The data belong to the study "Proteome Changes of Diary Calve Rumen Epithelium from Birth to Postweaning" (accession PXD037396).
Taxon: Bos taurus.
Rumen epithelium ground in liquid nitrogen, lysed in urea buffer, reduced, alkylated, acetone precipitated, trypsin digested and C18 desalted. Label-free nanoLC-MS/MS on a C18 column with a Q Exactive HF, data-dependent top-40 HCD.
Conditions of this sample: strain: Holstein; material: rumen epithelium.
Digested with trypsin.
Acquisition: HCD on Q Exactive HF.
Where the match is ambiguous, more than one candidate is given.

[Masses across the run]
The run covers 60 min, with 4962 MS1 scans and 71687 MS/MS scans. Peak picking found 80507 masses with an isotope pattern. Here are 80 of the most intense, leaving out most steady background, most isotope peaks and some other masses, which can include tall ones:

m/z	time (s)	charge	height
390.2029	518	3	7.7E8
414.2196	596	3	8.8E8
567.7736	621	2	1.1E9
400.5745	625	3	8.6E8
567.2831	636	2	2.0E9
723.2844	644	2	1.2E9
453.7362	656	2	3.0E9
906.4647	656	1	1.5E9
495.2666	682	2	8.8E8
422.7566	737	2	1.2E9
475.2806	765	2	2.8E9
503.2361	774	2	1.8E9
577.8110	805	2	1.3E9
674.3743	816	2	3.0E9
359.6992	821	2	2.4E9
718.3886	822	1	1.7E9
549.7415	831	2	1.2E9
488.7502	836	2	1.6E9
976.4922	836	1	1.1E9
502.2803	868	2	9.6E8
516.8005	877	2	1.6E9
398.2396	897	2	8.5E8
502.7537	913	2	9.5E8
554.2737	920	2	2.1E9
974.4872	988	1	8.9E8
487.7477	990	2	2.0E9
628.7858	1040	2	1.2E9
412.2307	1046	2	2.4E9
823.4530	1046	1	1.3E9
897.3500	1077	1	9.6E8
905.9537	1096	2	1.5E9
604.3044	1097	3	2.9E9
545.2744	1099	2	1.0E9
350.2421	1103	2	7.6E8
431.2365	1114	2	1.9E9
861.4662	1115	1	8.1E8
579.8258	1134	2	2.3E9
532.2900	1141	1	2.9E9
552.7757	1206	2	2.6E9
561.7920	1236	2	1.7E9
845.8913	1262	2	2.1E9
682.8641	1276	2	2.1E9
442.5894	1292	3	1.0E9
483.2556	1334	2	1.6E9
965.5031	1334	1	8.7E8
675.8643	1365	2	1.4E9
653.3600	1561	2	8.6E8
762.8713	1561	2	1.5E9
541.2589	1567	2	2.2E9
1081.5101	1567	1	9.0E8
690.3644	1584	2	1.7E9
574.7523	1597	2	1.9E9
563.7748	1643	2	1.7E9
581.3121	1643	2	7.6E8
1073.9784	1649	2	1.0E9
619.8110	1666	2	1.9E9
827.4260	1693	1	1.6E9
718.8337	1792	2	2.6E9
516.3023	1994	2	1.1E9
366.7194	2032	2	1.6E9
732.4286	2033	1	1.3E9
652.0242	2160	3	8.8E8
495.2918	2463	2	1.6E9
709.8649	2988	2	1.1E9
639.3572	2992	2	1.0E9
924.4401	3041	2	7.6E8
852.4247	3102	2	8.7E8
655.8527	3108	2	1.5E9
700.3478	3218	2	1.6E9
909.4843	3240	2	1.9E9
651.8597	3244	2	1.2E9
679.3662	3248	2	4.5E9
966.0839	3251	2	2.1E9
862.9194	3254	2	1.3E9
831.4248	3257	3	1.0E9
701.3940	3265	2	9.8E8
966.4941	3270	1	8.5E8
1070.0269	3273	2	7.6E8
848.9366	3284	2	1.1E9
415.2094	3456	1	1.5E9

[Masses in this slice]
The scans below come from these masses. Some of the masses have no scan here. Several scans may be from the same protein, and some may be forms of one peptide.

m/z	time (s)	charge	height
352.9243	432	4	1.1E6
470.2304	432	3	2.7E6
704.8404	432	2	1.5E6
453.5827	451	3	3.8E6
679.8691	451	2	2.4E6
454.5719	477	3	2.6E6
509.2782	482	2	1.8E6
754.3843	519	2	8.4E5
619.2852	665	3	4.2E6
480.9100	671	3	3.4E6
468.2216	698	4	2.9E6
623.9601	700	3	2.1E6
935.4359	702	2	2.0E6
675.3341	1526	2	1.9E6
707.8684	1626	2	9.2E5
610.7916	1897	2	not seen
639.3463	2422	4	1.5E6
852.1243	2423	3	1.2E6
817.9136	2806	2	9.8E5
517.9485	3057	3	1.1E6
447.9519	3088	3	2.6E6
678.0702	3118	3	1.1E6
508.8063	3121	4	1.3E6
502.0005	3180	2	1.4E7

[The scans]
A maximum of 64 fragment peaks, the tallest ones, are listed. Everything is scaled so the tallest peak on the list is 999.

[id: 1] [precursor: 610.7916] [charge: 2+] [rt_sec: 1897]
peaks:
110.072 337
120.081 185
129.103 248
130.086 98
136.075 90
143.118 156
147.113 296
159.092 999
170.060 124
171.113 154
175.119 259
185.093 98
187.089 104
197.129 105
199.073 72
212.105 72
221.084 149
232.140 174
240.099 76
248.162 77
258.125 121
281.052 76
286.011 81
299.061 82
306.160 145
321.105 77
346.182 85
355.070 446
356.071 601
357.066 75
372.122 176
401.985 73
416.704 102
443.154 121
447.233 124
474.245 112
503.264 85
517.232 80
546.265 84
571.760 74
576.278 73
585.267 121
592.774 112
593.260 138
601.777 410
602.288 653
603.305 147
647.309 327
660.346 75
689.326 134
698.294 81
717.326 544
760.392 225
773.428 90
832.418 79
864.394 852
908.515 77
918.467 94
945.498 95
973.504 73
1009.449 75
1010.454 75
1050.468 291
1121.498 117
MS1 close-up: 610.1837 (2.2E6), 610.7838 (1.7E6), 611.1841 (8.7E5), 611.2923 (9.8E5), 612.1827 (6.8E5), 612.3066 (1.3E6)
Putative IDs:
* VAWFDQQNGR 99%
Source protein: H1.10 linker histone (H1-10, F1MMU4)
Peak annotations:
| m/z | ion |
|---|---|
| 120.081 | Imm-F |
| 143.118 | a2+ |
| 159.092 | Imm-W |
| 171.113 | b2+ |
| 175.119 | y1+ |
| 232.140 | y2+ |
| 258.125 | internal AW |
| 346.182 | y3+ |
| 474.245 | y4+ |
| 517.232 | y8-NH3++ |
| 585.267 | y5-NH3+ |
| 601.777 | parent-H2O++ |
| 602.288 | parent-NH3++ |
| 717.326 | y6+ |
| 864.394 | y7+ |
| 1050.468 | y8+ |
| 1121.498 | y9+ |

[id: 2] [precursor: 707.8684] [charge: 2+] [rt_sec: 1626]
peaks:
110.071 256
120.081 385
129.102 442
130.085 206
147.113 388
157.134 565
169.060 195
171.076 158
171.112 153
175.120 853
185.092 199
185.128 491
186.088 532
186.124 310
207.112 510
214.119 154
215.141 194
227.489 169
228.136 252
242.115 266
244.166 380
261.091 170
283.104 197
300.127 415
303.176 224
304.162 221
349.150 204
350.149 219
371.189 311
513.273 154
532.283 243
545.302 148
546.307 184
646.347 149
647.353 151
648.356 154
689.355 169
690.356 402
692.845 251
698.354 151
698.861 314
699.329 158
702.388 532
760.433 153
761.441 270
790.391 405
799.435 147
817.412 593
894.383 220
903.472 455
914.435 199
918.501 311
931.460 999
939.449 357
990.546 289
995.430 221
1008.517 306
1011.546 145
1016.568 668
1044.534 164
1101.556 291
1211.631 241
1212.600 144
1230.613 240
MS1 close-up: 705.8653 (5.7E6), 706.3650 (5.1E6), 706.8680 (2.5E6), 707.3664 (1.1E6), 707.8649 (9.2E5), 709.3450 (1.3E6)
Putative IDs:
* ALEGINN[Deamidated]GITQAGR 99%
Source protein: Suprabasin (SBSN, A6QQF6)
Peak annotations:
| m/z | ion |
|---|---|
| 157.134 | a2+ |
| 175.120 | y1+ |
| 185.128 | b2+ |
| 303.176 | y3+ |
| 371.189 | b4+ |
| 532.283 | y5+ |
| 698.861 | parent-H2O++ |
| 702.388 | y7+ |
| 817.412 | y8+ |
| 914.435 | y9-NH3+ |
| 931.460 | y9+ |
| 1044.534 | y10+ |
| 1101.556 | y11+ |
| 1212.600 | y12-H2O+ |
| 1230.613 | y12+ |

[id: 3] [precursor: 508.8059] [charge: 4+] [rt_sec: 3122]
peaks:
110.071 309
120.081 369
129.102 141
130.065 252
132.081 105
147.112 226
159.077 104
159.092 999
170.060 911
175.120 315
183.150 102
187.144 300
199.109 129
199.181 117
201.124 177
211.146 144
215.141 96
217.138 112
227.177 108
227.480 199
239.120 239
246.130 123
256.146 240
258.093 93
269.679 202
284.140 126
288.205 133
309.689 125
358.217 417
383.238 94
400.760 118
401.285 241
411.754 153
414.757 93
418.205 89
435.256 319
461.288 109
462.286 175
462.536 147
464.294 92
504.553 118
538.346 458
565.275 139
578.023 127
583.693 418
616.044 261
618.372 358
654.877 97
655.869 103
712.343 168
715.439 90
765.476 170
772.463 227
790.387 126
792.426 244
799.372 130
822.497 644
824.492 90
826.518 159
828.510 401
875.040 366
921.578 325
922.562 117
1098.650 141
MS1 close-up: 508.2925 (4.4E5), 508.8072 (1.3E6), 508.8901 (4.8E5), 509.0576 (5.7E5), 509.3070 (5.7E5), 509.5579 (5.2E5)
Putative IDs:
* WPPGPRPLPLVGNLHLLR 99%
Source protein: Cytochrome P450 2W1 (CYP2W1, F1MXW1)
Peak annotations:
| m/z | ion |
|---|---|
| 110.071 | Imm-H |
| 159.092 | Imm-W |
| 175.120 | y1+ |
| 183.150 | internal PL-CO |
| 199.181 | internal LL-CO |
| 211.146 | internal PL |
| 227.177 | internal LL |
| 256.146 | a2+ |
| 269.679 | y4++ |
| 284.140 | b2+ |
| 288.205 | y2+ |
| 383.238 | y6++ |
| 401.285 | y3+ |
| 411.754 | y7++ |
| 461.288 | y8++ |
| 462.286 | y17++++ |
| 462.536 | y17++++ isotope |
| 504.553 | parent-NH3++++ |
| 538.346 | y4+ |
| 583.693 | y16+++ |
| 616.044 | y17+++ |
| 618.372 | internal PGPRPL |
| 765.476 | y6+ |
| 822.497 | y7+ |
| 826.518 | y15++ |
| 875.040 | y16++ |
| 921.578 | y8+ |

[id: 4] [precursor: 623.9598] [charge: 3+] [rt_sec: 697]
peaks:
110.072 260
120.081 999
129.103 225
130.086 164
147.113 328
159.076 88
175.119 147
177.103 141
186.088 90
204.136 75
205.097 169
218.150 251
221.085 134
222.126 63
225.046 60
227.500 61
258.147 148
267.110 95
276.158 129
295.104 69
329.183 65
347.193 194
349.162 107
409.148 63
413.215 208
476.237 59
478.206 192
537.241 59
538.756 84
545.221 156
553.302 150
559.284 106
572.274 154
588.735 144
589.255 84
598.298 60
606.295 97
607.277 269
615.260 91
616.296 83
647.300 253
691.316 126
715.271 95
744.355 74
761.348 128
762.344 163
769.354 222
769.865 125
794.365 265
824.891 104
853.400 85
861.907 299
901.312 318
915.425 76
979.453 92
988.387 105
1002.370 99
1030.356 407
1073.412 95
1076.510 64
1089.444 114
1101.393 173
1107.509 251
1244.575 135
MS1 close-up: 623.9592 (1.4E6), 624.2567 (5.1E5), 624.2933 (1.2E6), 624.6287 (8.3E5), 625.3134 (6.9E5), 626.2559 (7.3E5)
Putative IDs:
* FGQGVHHGAGQFGNEAEK 99%
Source protein: Suprabasin (SBSN, A6QQF6)
Peak annotations:
| m/z | ion |
|---|---|
| 110.072 | Imm-H |
| 120.081 | Imm-F |
| 129.103 | y1-H2O+ |
| 130.086 | y1-NH3+ |
| 147.113 | y1+ |
| 177.103 | a2+ |
| 186.088 | internal GQ |
| 205.097 | b2+ |
| 258.147 | y2-H2O+ |
| 276.158 | y2+ |
| 329.183 | y3-H2O+ |
| 347.193 | y3+ |
| 476.237 | y4+ |
| 538.756 | b11++ |
| 572.274 | y5-H2O+ |
| 647.300 | y6+ |
| 691.316 | y13++ |
| 762.344 | b15++ |
| 769.354 | y15++ |
| 794.365 | y7+ |
| 853.400 | y17-NH3++ |
| 861.907 | y17++ |
| 979.453 | y9+ |
| 1076.510 | b11+ |
| 1107.509 | y11+ |
| 1244.575 | y12+ |

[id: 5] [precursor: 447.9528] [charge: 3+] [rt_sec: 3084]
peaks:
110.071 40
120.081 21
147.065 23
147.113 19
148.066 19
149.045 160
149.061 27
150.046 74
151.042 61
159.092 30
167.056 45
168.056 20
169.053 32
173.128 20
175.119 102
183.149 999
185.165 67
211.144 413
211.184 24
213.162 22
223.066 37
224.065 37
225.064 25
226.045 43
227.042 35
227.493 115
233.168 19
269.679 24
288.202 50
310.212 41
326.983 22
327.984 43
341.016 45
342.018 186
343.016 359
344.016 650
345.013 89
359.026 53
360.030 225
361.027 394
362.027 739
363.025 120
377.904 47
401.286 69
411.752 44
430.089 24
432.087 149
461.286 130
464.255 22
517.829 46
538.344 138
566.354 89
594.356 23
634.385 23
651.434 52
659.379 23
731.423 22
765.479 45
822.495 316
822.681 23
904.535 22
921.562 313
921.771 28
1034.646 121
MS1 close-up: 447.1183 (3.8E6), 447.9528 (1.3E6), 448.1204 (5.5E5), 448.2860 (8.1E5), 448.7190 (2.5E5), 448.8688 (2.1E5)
Compared with scan 3, this peptide measures about 690.36 Da lighter. Shared peaks include scan 3's y3+, y4+, y4++, y6+, y7+, y7++, y8+ and y8++.
Putative IDs:
* PLPLVGNLHLLR 99%
Source protein: Cytochrome P450 2W1 (CYP2W1, F1MXW1)
Peak annotations:
| m/z | ion |
|---|---|
| 110.071 | Imm-H |
| 175.119 | y1+ |
| 183.149 | a2+ |
| 185.165 | internal LV-CO |
| 211.144 | b2+ |
| 213.162 | internal LV |
| 269.679 | y4++ |
| 288.202 | y2+ |
| 310.212 | internal PLV |
| 377.904 | y10+++ |
| 401.286 | y3+ |
| 411.752 | y7++ |
| 461.286 | y8++ |
| 517.829 | y9++ |
| 538.344 | y4+ |
| 566.354 | y10++ |
| 651.434 | y5+ |
| 765.479 | y6+ |
| 822.495 | y7+ |
| 904.535 | y8-NH3+ |
| 921.562 | y8+ |
| 1034.646 | y9+ |

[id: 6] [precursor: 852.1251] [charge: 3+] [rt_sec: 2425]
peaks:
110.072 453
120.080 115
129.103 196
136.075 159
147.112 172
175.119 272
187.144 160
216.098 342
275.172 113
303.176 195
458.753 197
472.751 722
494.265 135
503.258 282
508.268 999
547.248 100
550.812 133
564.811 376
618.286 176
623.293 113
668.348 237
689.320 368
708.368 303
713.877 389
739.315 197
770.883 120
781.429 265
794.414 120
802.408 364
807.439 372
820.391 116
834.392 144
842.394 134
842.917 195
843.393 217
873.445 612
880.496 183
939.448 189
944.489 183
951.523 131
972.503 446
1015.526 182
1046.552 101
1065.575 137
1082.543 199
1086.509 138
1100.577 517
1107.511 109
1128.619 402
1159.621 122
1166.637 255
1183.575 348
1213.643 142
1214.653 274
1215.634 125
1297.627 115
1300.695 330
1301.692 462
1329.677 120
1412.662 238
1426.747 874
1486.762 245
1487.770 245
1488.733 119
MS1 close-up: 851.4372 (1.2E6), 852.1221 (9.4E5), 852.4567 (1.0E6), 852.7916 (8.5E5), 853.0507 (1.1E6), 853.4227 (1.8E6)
Putative IDs:
* LPRPEDVHALPYTNAVLHEVQR 99%
Source protein: Cytochrome P450 2W1 (CYP2W1, F1MXW1)
Peak annotations:
| m/z | ion |
|---|---|
| 110.072 | Imm-H |
| 136.075 | Imm-Y |
| 175.119 | y1+ |
| 303.176 | y2+ |
| 472.751 | b8++ |
| 508.268 | b9++ |
| 547.248 | internal PYTNA |
| 564.811 | b10++ |
| 668.348 | y5+ |
| 708.368 | b6+ |
| 713.877 | y12++ |
| 781.429 | y6+ |
| 802.408 | b14++ |
| 807.439 | b7+ |
| 880.496 | y7+ |
| 944.489 | b8+ |
| 951.523 | y8+ |
| 972.503 | y17-H2O++ |
| 1015.526 | b9+ |
| 1065.575 | y9+ |
| 1128.619 | b10+ |
| 1166.637 | y10+ |
| 1329.677 | y11+ |
| 1426.747 | y12+ |
Further peaks fit a co-eluting peptide: SQNASLQVAIADAEQR, charge 2, m/z 850.93; its peaks: b2+ 216.098, y4+ 503.258, y5+ 618.286, y6+ 689.320, y8+ 873.445

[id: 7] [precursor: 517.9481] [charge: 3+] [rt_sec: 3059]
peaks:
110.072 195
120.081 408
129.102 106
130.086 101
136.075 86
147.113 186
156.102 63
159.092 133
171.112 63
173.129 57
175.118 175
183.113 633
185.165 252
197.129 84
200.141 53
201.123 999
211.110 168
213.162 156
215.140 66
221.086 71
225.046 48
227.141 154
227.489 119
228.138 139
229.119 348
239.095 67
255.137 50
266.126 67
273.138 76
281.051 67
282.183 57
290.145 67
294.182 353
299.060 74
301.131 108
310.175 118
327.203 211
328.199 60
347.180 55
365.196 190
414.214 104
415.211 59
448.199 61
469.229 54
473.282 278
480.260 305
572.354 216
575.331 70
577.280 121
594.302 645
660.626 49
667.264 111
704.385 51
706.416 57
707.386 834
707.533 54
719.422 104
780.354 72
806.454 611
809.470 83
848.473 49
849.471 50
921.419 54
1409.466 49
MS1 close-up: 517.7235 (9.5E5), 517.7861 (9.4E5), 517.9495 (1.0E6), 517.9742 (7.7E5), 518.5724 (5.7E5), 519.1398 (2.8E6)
Putative IDs:
* QHVPLEEFVANLR 99%
Source protein: Isoamyl acetate-hydrolyzing esterase 1 homolog (IAH1, Q3SZ16)
Peak annotations:
| m/z | ion |
|---|---|
| 110.072 | Imm-H |
| 120.081 | Imm-F |
| 175.118 | y1+ |
| 266.126 | b2+ |
| 347.180 | b3-H2O+ |
| 365.196 | b3+ |
| 469.229 | internal PLEE |
| 473.282 | y4+ |
| 480.260 | y8-H2O++ |
| 572.354 | y5+ |
| 575.331 | b5+ |
| 704.385 | b6+ |
| 719.422 | y6+ |
| 848.473 | y7+ |
| 849.471 | y7+ isotope |

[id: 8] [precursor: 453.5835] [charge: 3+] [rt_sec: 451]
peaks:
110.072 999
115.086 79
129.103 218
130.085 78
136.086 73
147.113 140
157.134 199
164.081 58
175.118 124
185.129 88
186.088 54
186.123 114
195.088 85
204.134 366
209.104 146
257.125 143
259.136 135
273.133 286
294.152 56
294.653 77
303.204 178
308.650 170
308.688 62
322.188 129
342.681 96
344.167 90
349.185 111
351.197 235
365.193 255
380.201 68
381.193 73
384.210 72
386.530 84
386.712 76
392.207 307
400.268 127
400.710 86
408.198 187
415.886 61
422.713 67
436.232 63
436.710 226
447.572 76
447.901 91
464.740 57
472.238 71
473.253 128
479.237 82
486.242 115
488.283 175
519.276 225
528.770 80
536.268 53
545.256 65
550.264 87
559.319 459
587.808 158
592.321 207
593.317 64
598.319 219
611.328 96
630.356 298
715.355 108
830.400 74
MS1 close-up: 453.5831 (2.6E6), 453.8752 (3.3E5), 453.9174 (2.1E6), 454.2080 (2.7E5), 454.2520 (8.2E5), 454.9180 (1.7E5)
Putative IDs:
* LAHGVNHAAGQVGK 99%
Source protein: Suprabasin (SBSN, A6QQF6)
Peak annotations:
| m/z | ion |
|---|---|
| 110.072 | Imm-H |
| 129.103 | y1-H2O+ |
| 130.085 | y1-NH3+ |
| 147.113 | y1+ |
| 157.134 | a2+ |
| 185.129 | b2+ |
| 186.088 | internal GQ |
| 186.123 | y2-H2O+ |
| 195.088 | internal HG |
| 204.134 | y2+ |
| 209.104 | internal AH |
| 257.125 | internal AGQ |
| 303.204 | y3+ |
| 322.188 | b3+ |
| 365.193 | b7++ |
| 384.210 | y8++ |
| 392.207 | y12+++ |
| 400.710 | b8++ |
| 408.198 | internal HGVN |
| 415.886 | y13+++ |
| 436.232 | b9++ |
| 447.572 | parent-H2O+++ |
| 447.901 | parent-NH3+++ |
| 464.740 | b10++ |
| 488.283 | y5+ |
| 519.276 | y11++ |
| 528.770 | b11++ |
| 559.319 | y6+ |
| 587.808 | y12++ |
| 592.321 | b6+ |
| 630.356 | y7+ |

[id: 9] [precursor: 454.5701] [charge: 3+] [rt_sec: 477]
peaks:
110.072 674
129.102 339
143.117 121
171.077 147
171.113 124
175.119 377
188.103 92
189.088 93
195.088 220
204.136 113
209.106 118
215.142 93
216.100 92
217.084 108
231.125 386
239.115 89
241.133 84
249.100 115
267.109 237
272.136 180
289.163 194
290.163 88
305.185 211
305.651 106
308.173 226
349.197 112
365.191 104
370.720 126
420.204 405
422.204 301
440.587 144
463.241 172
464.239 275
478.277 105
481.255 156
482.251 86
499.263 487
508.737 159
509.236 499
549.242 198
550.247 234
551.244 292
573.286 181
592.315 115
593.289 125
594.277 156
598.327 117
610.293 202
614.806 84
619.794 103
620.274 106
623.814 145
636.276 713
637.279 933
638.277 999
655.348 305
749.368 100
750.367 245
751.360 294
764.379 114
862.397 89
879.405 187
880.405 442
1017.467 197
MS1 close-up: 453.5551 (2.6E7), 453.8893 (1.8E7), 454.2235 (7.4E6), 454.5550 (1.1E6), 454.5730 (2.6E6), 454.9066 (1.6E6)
Putative IDs:
* VAHGINN[Deamidated]GVGHTGK 90%
* VAHGIN[Deamidated]NGVGHTGK 10%
The peaks do not settle the modification site.
Source protein: Suprabasin (SBSN, A6QQF6)
Peak annotations for the leading candidate:
| m/z | ion |
|---|---|
| 110.072 | Imm-H |
| 129.102 | y1-H2O+ |
| 143.117 | a2+ |
| 171.113 | b2+ |
| 204.136 | y2+ |
| 241.133 | y5-H2O++ |
| 290.163 | b3-H2O+ |
| 305.185 | y3+ |
| 308.173 | b3+ |
| 365.191 | b4+ |
| 478.277 | b5+ |
| 481.255 | y5-H2O+ |
| 499.263 | y5+ |
| 592.315 | b6+ |
| 598.327 | y6+ |
| 655.348 | y7+ |
| 764.379 | b8+ |

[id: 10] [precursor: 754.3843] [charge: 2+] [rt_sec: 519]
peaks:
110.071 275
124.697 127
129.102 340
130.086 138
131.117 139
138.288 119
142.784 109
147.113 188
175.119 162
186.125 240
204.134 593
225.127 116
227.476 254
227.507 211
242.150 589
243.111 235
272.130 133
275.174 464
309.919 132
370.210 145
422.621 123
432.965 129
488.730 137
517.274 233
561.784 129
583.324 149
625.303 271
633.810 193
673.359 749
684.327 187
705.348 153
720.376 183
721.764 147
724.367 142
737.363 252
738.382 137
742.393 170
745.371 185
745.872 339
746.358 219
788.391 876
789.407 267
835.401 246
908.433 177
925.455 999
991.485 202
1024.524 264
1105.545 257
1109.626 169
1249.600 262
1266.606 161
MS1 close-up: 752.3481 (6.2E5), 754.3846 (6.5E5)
Putative IDs:
* LQQNVHN[Deamidated]GVNQAGK 99%
Source protein: Suprabasin (SBSN, A6QQF6)
Peak annotations:
| m/z | ion |
|---|---|
| 110.071 | Imm-H |
| 129.102 | y1-H2O+ |
| 130.086 | y1-NH3+ |
| 147.113 | y1+ |
| 186.125 | y2-H2O+ |
| 204.134 | y2+ |
| 225.127 | b2-NH3+ |
| 242.150 | b2+ |
| 243.111 | internal QN |
| 275.174 | y3+ |
| 370.210 | b3+ |
| 517.274 | y5+ |
| 583.324 | b5+ |
| 625.303 | y12-NH3++ |
| 633.810 | y12++ |
| 673.359 | y7+ |
| 720.376 | b6+ |
| 745.371 | parent-H2O++ |
| 745.872 | parent-NH3++ |
| 788.391 | y8+ |
| 835.401 | b7+ |
| 908.433 | y9-NH3+ |
| 925.455 | y9+ |
| 991.485 | b9+ |
| 1024.524 | y10+ |
| 1105.545 | b10+ |
| 1249.600 | y12-NH3+ |
| 1266.606 | y12+ |

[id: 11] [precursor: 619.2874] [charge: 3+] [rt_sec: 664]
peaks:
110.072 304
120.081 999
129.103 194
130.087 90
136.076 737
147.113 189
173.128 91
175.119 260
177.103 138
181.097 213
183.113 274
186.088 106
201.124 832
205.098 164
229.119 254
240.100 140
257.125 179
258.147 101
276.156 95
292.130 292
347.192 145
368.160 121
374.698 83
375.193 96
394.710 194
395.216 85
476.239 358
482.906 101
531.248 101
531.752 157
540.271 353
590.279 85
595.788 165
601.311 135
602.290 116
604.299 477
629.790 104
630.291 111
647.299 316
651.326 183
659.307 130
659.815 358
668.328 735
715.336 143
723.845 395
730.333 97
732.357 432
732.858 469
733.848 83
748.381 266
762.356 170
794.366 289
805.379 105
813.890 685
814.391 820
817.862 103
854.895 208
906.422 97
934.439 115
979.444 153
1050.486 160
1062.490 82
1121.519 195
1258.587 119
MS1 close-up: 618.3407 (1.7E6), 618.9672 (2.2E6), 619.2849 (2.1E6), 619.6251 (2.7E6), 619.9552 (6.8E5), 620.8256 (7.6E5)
Putative IDs:
* FGQGAHHAAGQFGNEAEK 99%
Source protein: Suprabasin (SBSN, A6QQF6)
Peak annotations:
| m/z | ion |
|---|---|
| 110.072 | Imm-H |
| 120.081 | Imm-F |
| 129.103 | y1-H2O+ |
| 130.087 | y1-NH3+ |
| 147.113 | y1+ |
| 177.103 | a2+ |
| 205.098 | b2+ |
| 257.125 | internal QGA |
| 258.147 | y2-H2O+ |
| 276.156 | y2+ |
| 347.192 | y3+ |
| 476.239 | y4+ |
| 531.752 | b11++ |
| 590.279 | y5+ |
| 629.790 | y12++ |
| 630.291 | y12++ isotope |
| 647.299 | y6+ |
| 733.848 | y14++ |
| 762.356 | y15++ |
| 794.366 | y7+ |
| 817.862 | y16-NH3++ |
| 854.895 | y17++ |
| 934.439 | b10+ |
| 979.444 | y9+ |
| 1050.486 | y10+ |
| 1062.490 | b11+ |
| 1121.519 | y11+ |
| 1258.587 | y12+ |

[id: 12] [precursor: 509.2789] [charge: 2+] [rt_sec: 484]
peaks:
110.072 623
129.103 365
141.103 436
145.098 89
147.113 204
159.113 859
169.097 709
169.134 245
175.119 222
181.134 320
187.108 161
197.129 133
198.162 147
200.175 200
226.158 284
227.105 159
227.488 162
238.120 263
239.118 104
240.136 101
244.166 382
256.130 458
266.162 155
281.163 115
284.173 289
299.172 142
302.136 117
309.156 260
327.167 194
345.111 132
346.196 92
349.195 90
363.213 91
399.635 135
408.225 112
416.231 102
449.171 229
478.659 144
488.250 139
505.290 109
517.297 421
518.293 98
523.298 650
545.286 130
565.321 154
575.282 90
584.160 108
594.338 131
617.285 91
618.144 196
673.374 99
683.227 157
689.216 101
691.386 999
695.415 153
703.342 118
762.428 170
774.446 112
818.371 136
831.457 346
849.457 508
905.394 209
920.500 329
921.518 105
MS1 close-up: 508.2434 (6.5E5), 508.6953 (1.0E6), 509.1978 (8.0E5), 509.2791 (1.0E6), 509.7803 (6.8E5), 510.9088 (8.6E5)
Putative IDs:
* PASAPAPAAHK 99%
Source protein: H1.10 linker histone (H1-10, F1MMU4)
Peak annotations:
| m/z | ion |
|---|---|
| 110.072 | Imm-H |
| 129.103 | y1-H2O+ |
| 141.103 | a2+ |
| 147.113 | y1+ |
| 169.097 | b2+ |
| 238.120 | b3-H2O+ |
| 240.136 | internal APA |
| 256.130 | b3+ |
| 266.162 | y2-H2O+ |
| 284.173 | y2+ |
| 299.172 | a4+ |
| 309.156 | b4-H2O+ |
| 327.167 | b4+ |
| 346.196 | y7++ |
| 408.225 | internal PAPAA |
| 416.231 | y9-H2O++ |
| 523.298 | y5+ |
| 545.286 | internal PAPAAH |
| 594.338 | y6+ |
| 691.386 | y7+ |
| 762.428 | y8+ |
| 831.457 | y9-H2O+ |
| 849.457 | y9+ |
| 920.500 | y10+ |

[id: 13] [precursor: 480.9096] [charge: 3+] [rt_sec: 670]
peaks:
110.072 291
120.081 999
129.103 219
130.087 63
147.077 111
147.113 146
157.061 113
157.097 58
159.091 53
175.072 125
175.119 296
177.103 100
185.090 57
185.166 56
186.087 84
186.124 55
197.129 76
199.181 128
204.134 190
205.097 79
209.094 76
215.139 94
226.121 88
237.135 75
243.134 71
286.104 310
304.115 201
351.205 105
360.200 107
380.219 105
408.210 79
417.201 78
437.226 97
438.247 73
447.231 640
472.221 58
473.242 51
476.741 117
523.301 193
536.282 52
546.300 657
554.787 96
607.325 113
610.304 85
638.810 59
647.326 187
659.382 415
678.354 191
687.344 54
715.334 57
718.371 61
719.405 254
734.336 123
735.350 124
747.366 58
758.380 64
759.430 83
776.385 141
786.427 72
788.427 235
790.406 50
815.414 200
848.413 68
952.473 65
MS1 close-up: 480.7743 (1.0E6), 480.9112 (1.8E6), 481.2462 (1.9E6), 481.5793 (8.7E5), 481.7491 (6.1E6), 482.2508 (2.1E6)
Putative IDs:
* FGQGVHHAAGQFGK 99%
Source protein: Suprabasin (SBSN, A6QQF6)
Peak annotations:
| m/z | ion |
|---|---|
| 110.072 | Imm-H |
| 120.081 | Imm-F |
| 129.103 | y1-H2O+ |
| 130.087 | y1-NH3+ |
| 147.113 | y1+ |
| 177.103 | a2+ |
| 186.124 | y2-H2O+ |
| 204.134 | y2+ |
| 205.097 | b2+ |
| 351.205 | y3+ |
| 408.210 | y8++ |
| 472.221 | b5-NH3+ |
| 476.741 | y9++ |
| 536.282 | y5+ |
| 554.787 | y11++ |
| 607.325 | y6+ |
| 610.304 | y12-NH3++ |
| 638.810 | b13-H2O++ |
| 647.326 | y13++ |
| 678.354 | y7+ |
| 815.414 | y8+ |
| 952.473 | y9+ |
Further peaks fit a co-eluting peptide: SSELVSANR, charge 2, m/z 481.75; its peaks: b2+ 175.072, y1+ 175.119, b3+ 304.115, y3+ 360.200, b4+ 417.201, y4+ 447.231, y5+ 546.300, y6+ 659.382, y7+ 788.427

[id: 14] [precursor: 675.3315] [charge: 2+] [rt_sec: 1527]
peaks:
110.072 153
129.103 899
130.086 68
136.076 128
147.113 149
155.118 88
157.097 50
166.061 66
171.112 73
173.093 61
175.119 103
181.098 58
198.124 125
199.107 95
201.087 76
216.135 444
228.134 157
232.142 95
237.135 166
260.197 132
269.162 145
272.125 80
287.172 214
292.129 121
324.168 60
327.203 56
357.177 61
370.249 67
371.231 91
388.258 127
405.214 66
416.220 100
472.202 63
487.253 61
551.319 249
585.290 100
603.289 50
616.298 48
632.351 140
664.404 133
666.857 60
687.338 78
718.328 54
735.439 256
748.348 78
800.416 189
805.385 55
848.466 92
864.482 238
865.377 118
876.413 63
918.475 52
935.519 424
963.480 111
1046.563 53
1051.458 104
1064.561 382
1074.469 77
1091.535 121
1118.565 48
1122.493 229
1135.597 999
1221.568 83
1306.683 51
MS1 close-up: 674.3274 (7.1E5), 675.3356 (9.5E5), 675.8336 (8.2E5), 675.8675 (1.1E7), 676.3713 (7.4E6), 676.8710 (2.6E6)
Putative IDs:
* KVAWFDQQN[Deamidated]GR 45%
* KVAWFDQ[Deamidated]QNGR 35%
* KVAWFDQQ[Deamidated]NGR 10%
The peaks do not settle the modification site.
Source protein: H1.10 linker histone (H1-10, F1MMU4)
Peak annotations for the leading candidate:
| m/z | ion |
|---|---|
| 175.119 | y1+ |
| 232.142 | y2+ |
| 603.289 | y5+ |
| 632.351 | b5+ |
| 865.377 | y7+ |
| 1051.458 | y8+ |
| 1122.493 | y9+ |
| 1221.568 | y10+ |

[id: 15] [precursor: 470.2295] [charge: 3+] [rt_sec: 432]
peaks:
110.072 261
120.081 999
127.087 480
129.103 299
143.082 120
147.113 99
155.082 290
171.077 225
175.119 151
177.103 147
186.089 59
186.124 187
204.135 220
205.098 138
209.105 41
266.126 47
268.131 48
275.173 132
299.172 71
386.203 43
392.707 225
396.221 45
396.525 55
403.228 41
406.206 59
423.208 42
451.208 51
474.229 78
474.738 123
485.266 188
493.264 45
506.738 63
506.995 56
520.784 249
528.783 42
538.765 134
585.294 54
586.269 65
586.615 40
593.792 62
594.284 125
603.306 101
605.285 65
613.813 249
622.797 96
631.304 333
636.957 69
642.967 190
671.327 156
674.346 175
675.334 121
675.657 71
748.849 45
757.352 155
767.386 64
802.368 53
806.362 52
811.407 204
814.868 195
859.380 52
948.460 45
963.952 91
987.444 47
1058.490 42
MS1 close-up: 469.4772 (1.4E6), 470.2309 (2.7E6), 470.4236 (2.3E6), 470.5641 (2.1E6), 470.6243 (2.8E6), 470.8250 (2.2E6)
Putative IDs:
* FGQGAHHAAEQAGK 99%
Source protein: Suprabasin (SBSN, A6QQF6)
Peak annotations:
| m/z | ion |
|---|---|
| 110.072 | Imm-H |
| 120.081 | Imm-F |
| 129.103 | y1-H2O+ |
| 143.082 | internal AA |
| 147.113 | y1+ |
| 177.103 | a2+ |
| 186.089 | internal GQ |
| 186.124 | y2-H2O+ |
| 204.135 | y2+ |
| 205.098 | b2+ |
| 209.105 | internal AH |
| 266.126 | internal GAH |
| 275.173 | y3+ |
| 386.203 | y4-NH3+ |
| 403.228 | y4+ |
| 406.206 | y8++ |
| 474.738 | y9++ |
| 538.765 | y11++ |
| 585.294 | y6-H2O+ |
| 593.792 | y12-H2O++ |
| 594.284 | y12-NH3++ |
| 603.306 | y6+ |
| 622.797 | y13-NH3++ |
| 631.304 | y13++ |
| 674.346 | y7+ |
| 806.362 | b8+ |
| 811.407 | y8+ |
| 859.380 | b9-H2O+ |
| 948.460 | y9+ |

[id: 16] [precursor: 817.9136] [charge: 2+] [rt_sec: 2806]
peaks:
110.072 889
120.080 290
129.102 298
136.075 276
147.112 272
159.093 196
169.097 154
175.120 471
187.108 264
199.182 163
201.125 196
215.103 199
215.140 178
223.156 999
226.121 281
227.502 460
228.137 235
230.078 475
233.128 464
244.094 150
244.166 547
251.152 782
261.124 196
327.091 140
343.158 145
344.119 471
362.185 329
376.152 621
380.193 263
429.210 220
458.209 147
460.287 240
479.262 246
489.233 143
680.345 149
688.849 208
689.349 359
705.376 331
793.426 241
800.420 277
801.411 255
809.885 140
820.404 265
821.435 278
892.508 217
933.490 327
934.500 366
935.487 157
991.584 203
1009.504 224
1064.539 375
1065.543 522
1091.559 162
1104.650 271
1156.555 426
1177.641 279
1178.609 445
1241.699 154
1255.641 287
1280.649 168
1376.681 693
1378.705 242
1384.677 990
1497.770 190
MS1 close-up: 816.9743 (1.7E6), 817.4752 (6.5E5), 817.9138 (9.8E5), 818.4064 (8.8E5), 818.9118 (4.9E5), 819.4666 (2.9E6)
Putative IDs:
* HIEVFTDLSSPFSR 99%
Source protein: X-ray repair cross-complementing protein 5 (XRCC5, A0AAA9T9H6)
Peak annotations:
| m/z | ion |
|---|---|
| 110.072 | Imm-H |
| 120.080 | Imm-F |
| 175.120 | y1+ |
| 223.156 | a2+ |
| 251.152 | b2+ |
| 362.185 | b3-H2O+ |
| 380.193 | b3+ |
| 479.262 | b4+ |
| 680.345 | y6+ |
| 793.426 | y7+ |
| 1009.504 | y9+ |
| 1156.555 | y10+ |
| 1255.641 | y11+ |
| 1384.677 | y12+ |
| 1497.770 | y13+ |
Further peaks fit a co-eluting peptide: NDGGLLMIDSETAGIK, charge 2, m/z 817.41; its peaks: y1+ 147.112, b2+ 230.078, b4+ 344.119, y8+ 820.404, y9+ 933.490, y10+ 1064.539

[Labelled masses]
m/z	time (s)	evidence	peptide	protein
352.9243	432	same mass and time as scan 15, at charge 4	FGQGAHHAAEQAGK	SBSN
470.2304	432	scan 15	FGQGAHHAAEQAGK	SBSN
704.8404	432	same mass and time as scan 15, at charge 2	FGQGAHHAAEQAGK	SBSN
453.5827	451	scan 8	LAHGVNHAAGQVGK	SBSN
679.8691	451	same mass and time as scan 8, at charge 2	LAHGVNHAAGQVGK	SBSN
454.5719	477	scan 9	VAHGINN[Deamidated]GVGHTGK (site uncertain)	SBSN
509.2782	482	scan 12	PASAPAPAAHK	H1-10
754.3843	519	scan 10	LQQNVHN[Deamidated]GVNQAGK	SBSN
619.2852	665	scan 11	FGQGAHHAAGQFGNEAEK	SBSN
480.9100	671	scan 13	FGQGVHHAAGQFGK	SBSN
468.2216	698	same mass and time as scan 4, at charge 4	FGQGVHHGAGQFGNEAEK	SBSN
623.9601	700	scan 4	FGQGVHHGAGQFGNEAEK	SBSN
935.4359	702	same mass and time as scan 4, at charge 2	FGQGVHHGAGQFGNEAEK	SBSN
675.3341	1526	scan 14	KVAWFDQQN[Deamidated]GR (site uncertain)	H1-10
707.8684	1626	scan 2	ALEGINN[Deamidated]GITQAGR	SBSN
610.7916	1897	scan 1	VAWFDQQNGR	H1-10
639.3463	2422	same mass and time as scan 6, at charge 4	LPRPEDVHALPYTNAVLHEVQR	CYP2W1
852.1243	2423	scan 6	LPRPEDVHALPYTNAVLHEVQR	CYP2W1
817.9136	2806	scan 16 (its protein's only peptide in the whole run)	HIEVFTDLSSPFSR	XRCC5 (rests on one peptide)
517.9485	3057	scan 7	QHVPLEEFVANLR	IAH1
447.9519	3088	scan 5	PLPLVGNLHLLR	CYP2W1
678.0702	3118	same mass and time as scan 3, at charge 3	WPPGPRPLPLVGNLHLLR	CYP2W1
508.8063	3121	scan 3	WPPGPRPLPLVGNLHLLR	CYP2W1
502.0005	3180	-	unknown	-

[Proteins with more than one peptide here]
- Scans 1, 12 and 14: 3 peptides of H1.10 linker histone (H1-10, F1MMU4). These scans cover residues 212-222 and 270-280 of its 350 residues.
- Scans 2, 4, 8, 9, 10, 11, 13 and 15: 8 peptides of Suprabasin (SBSN, A6QQF6). These scans cover residues 50-63, 97-110, 115-128, 169-186, 259-276, 403-416, 421-434 and 493-506 of its 557 residues.
- Scans 3, 5 and 6: 3 peptides of Cytochrome P450 2W1 (CYP2W1, F1MXW1). These scans cover residues 128-145 and 432-453 of its 590 residues.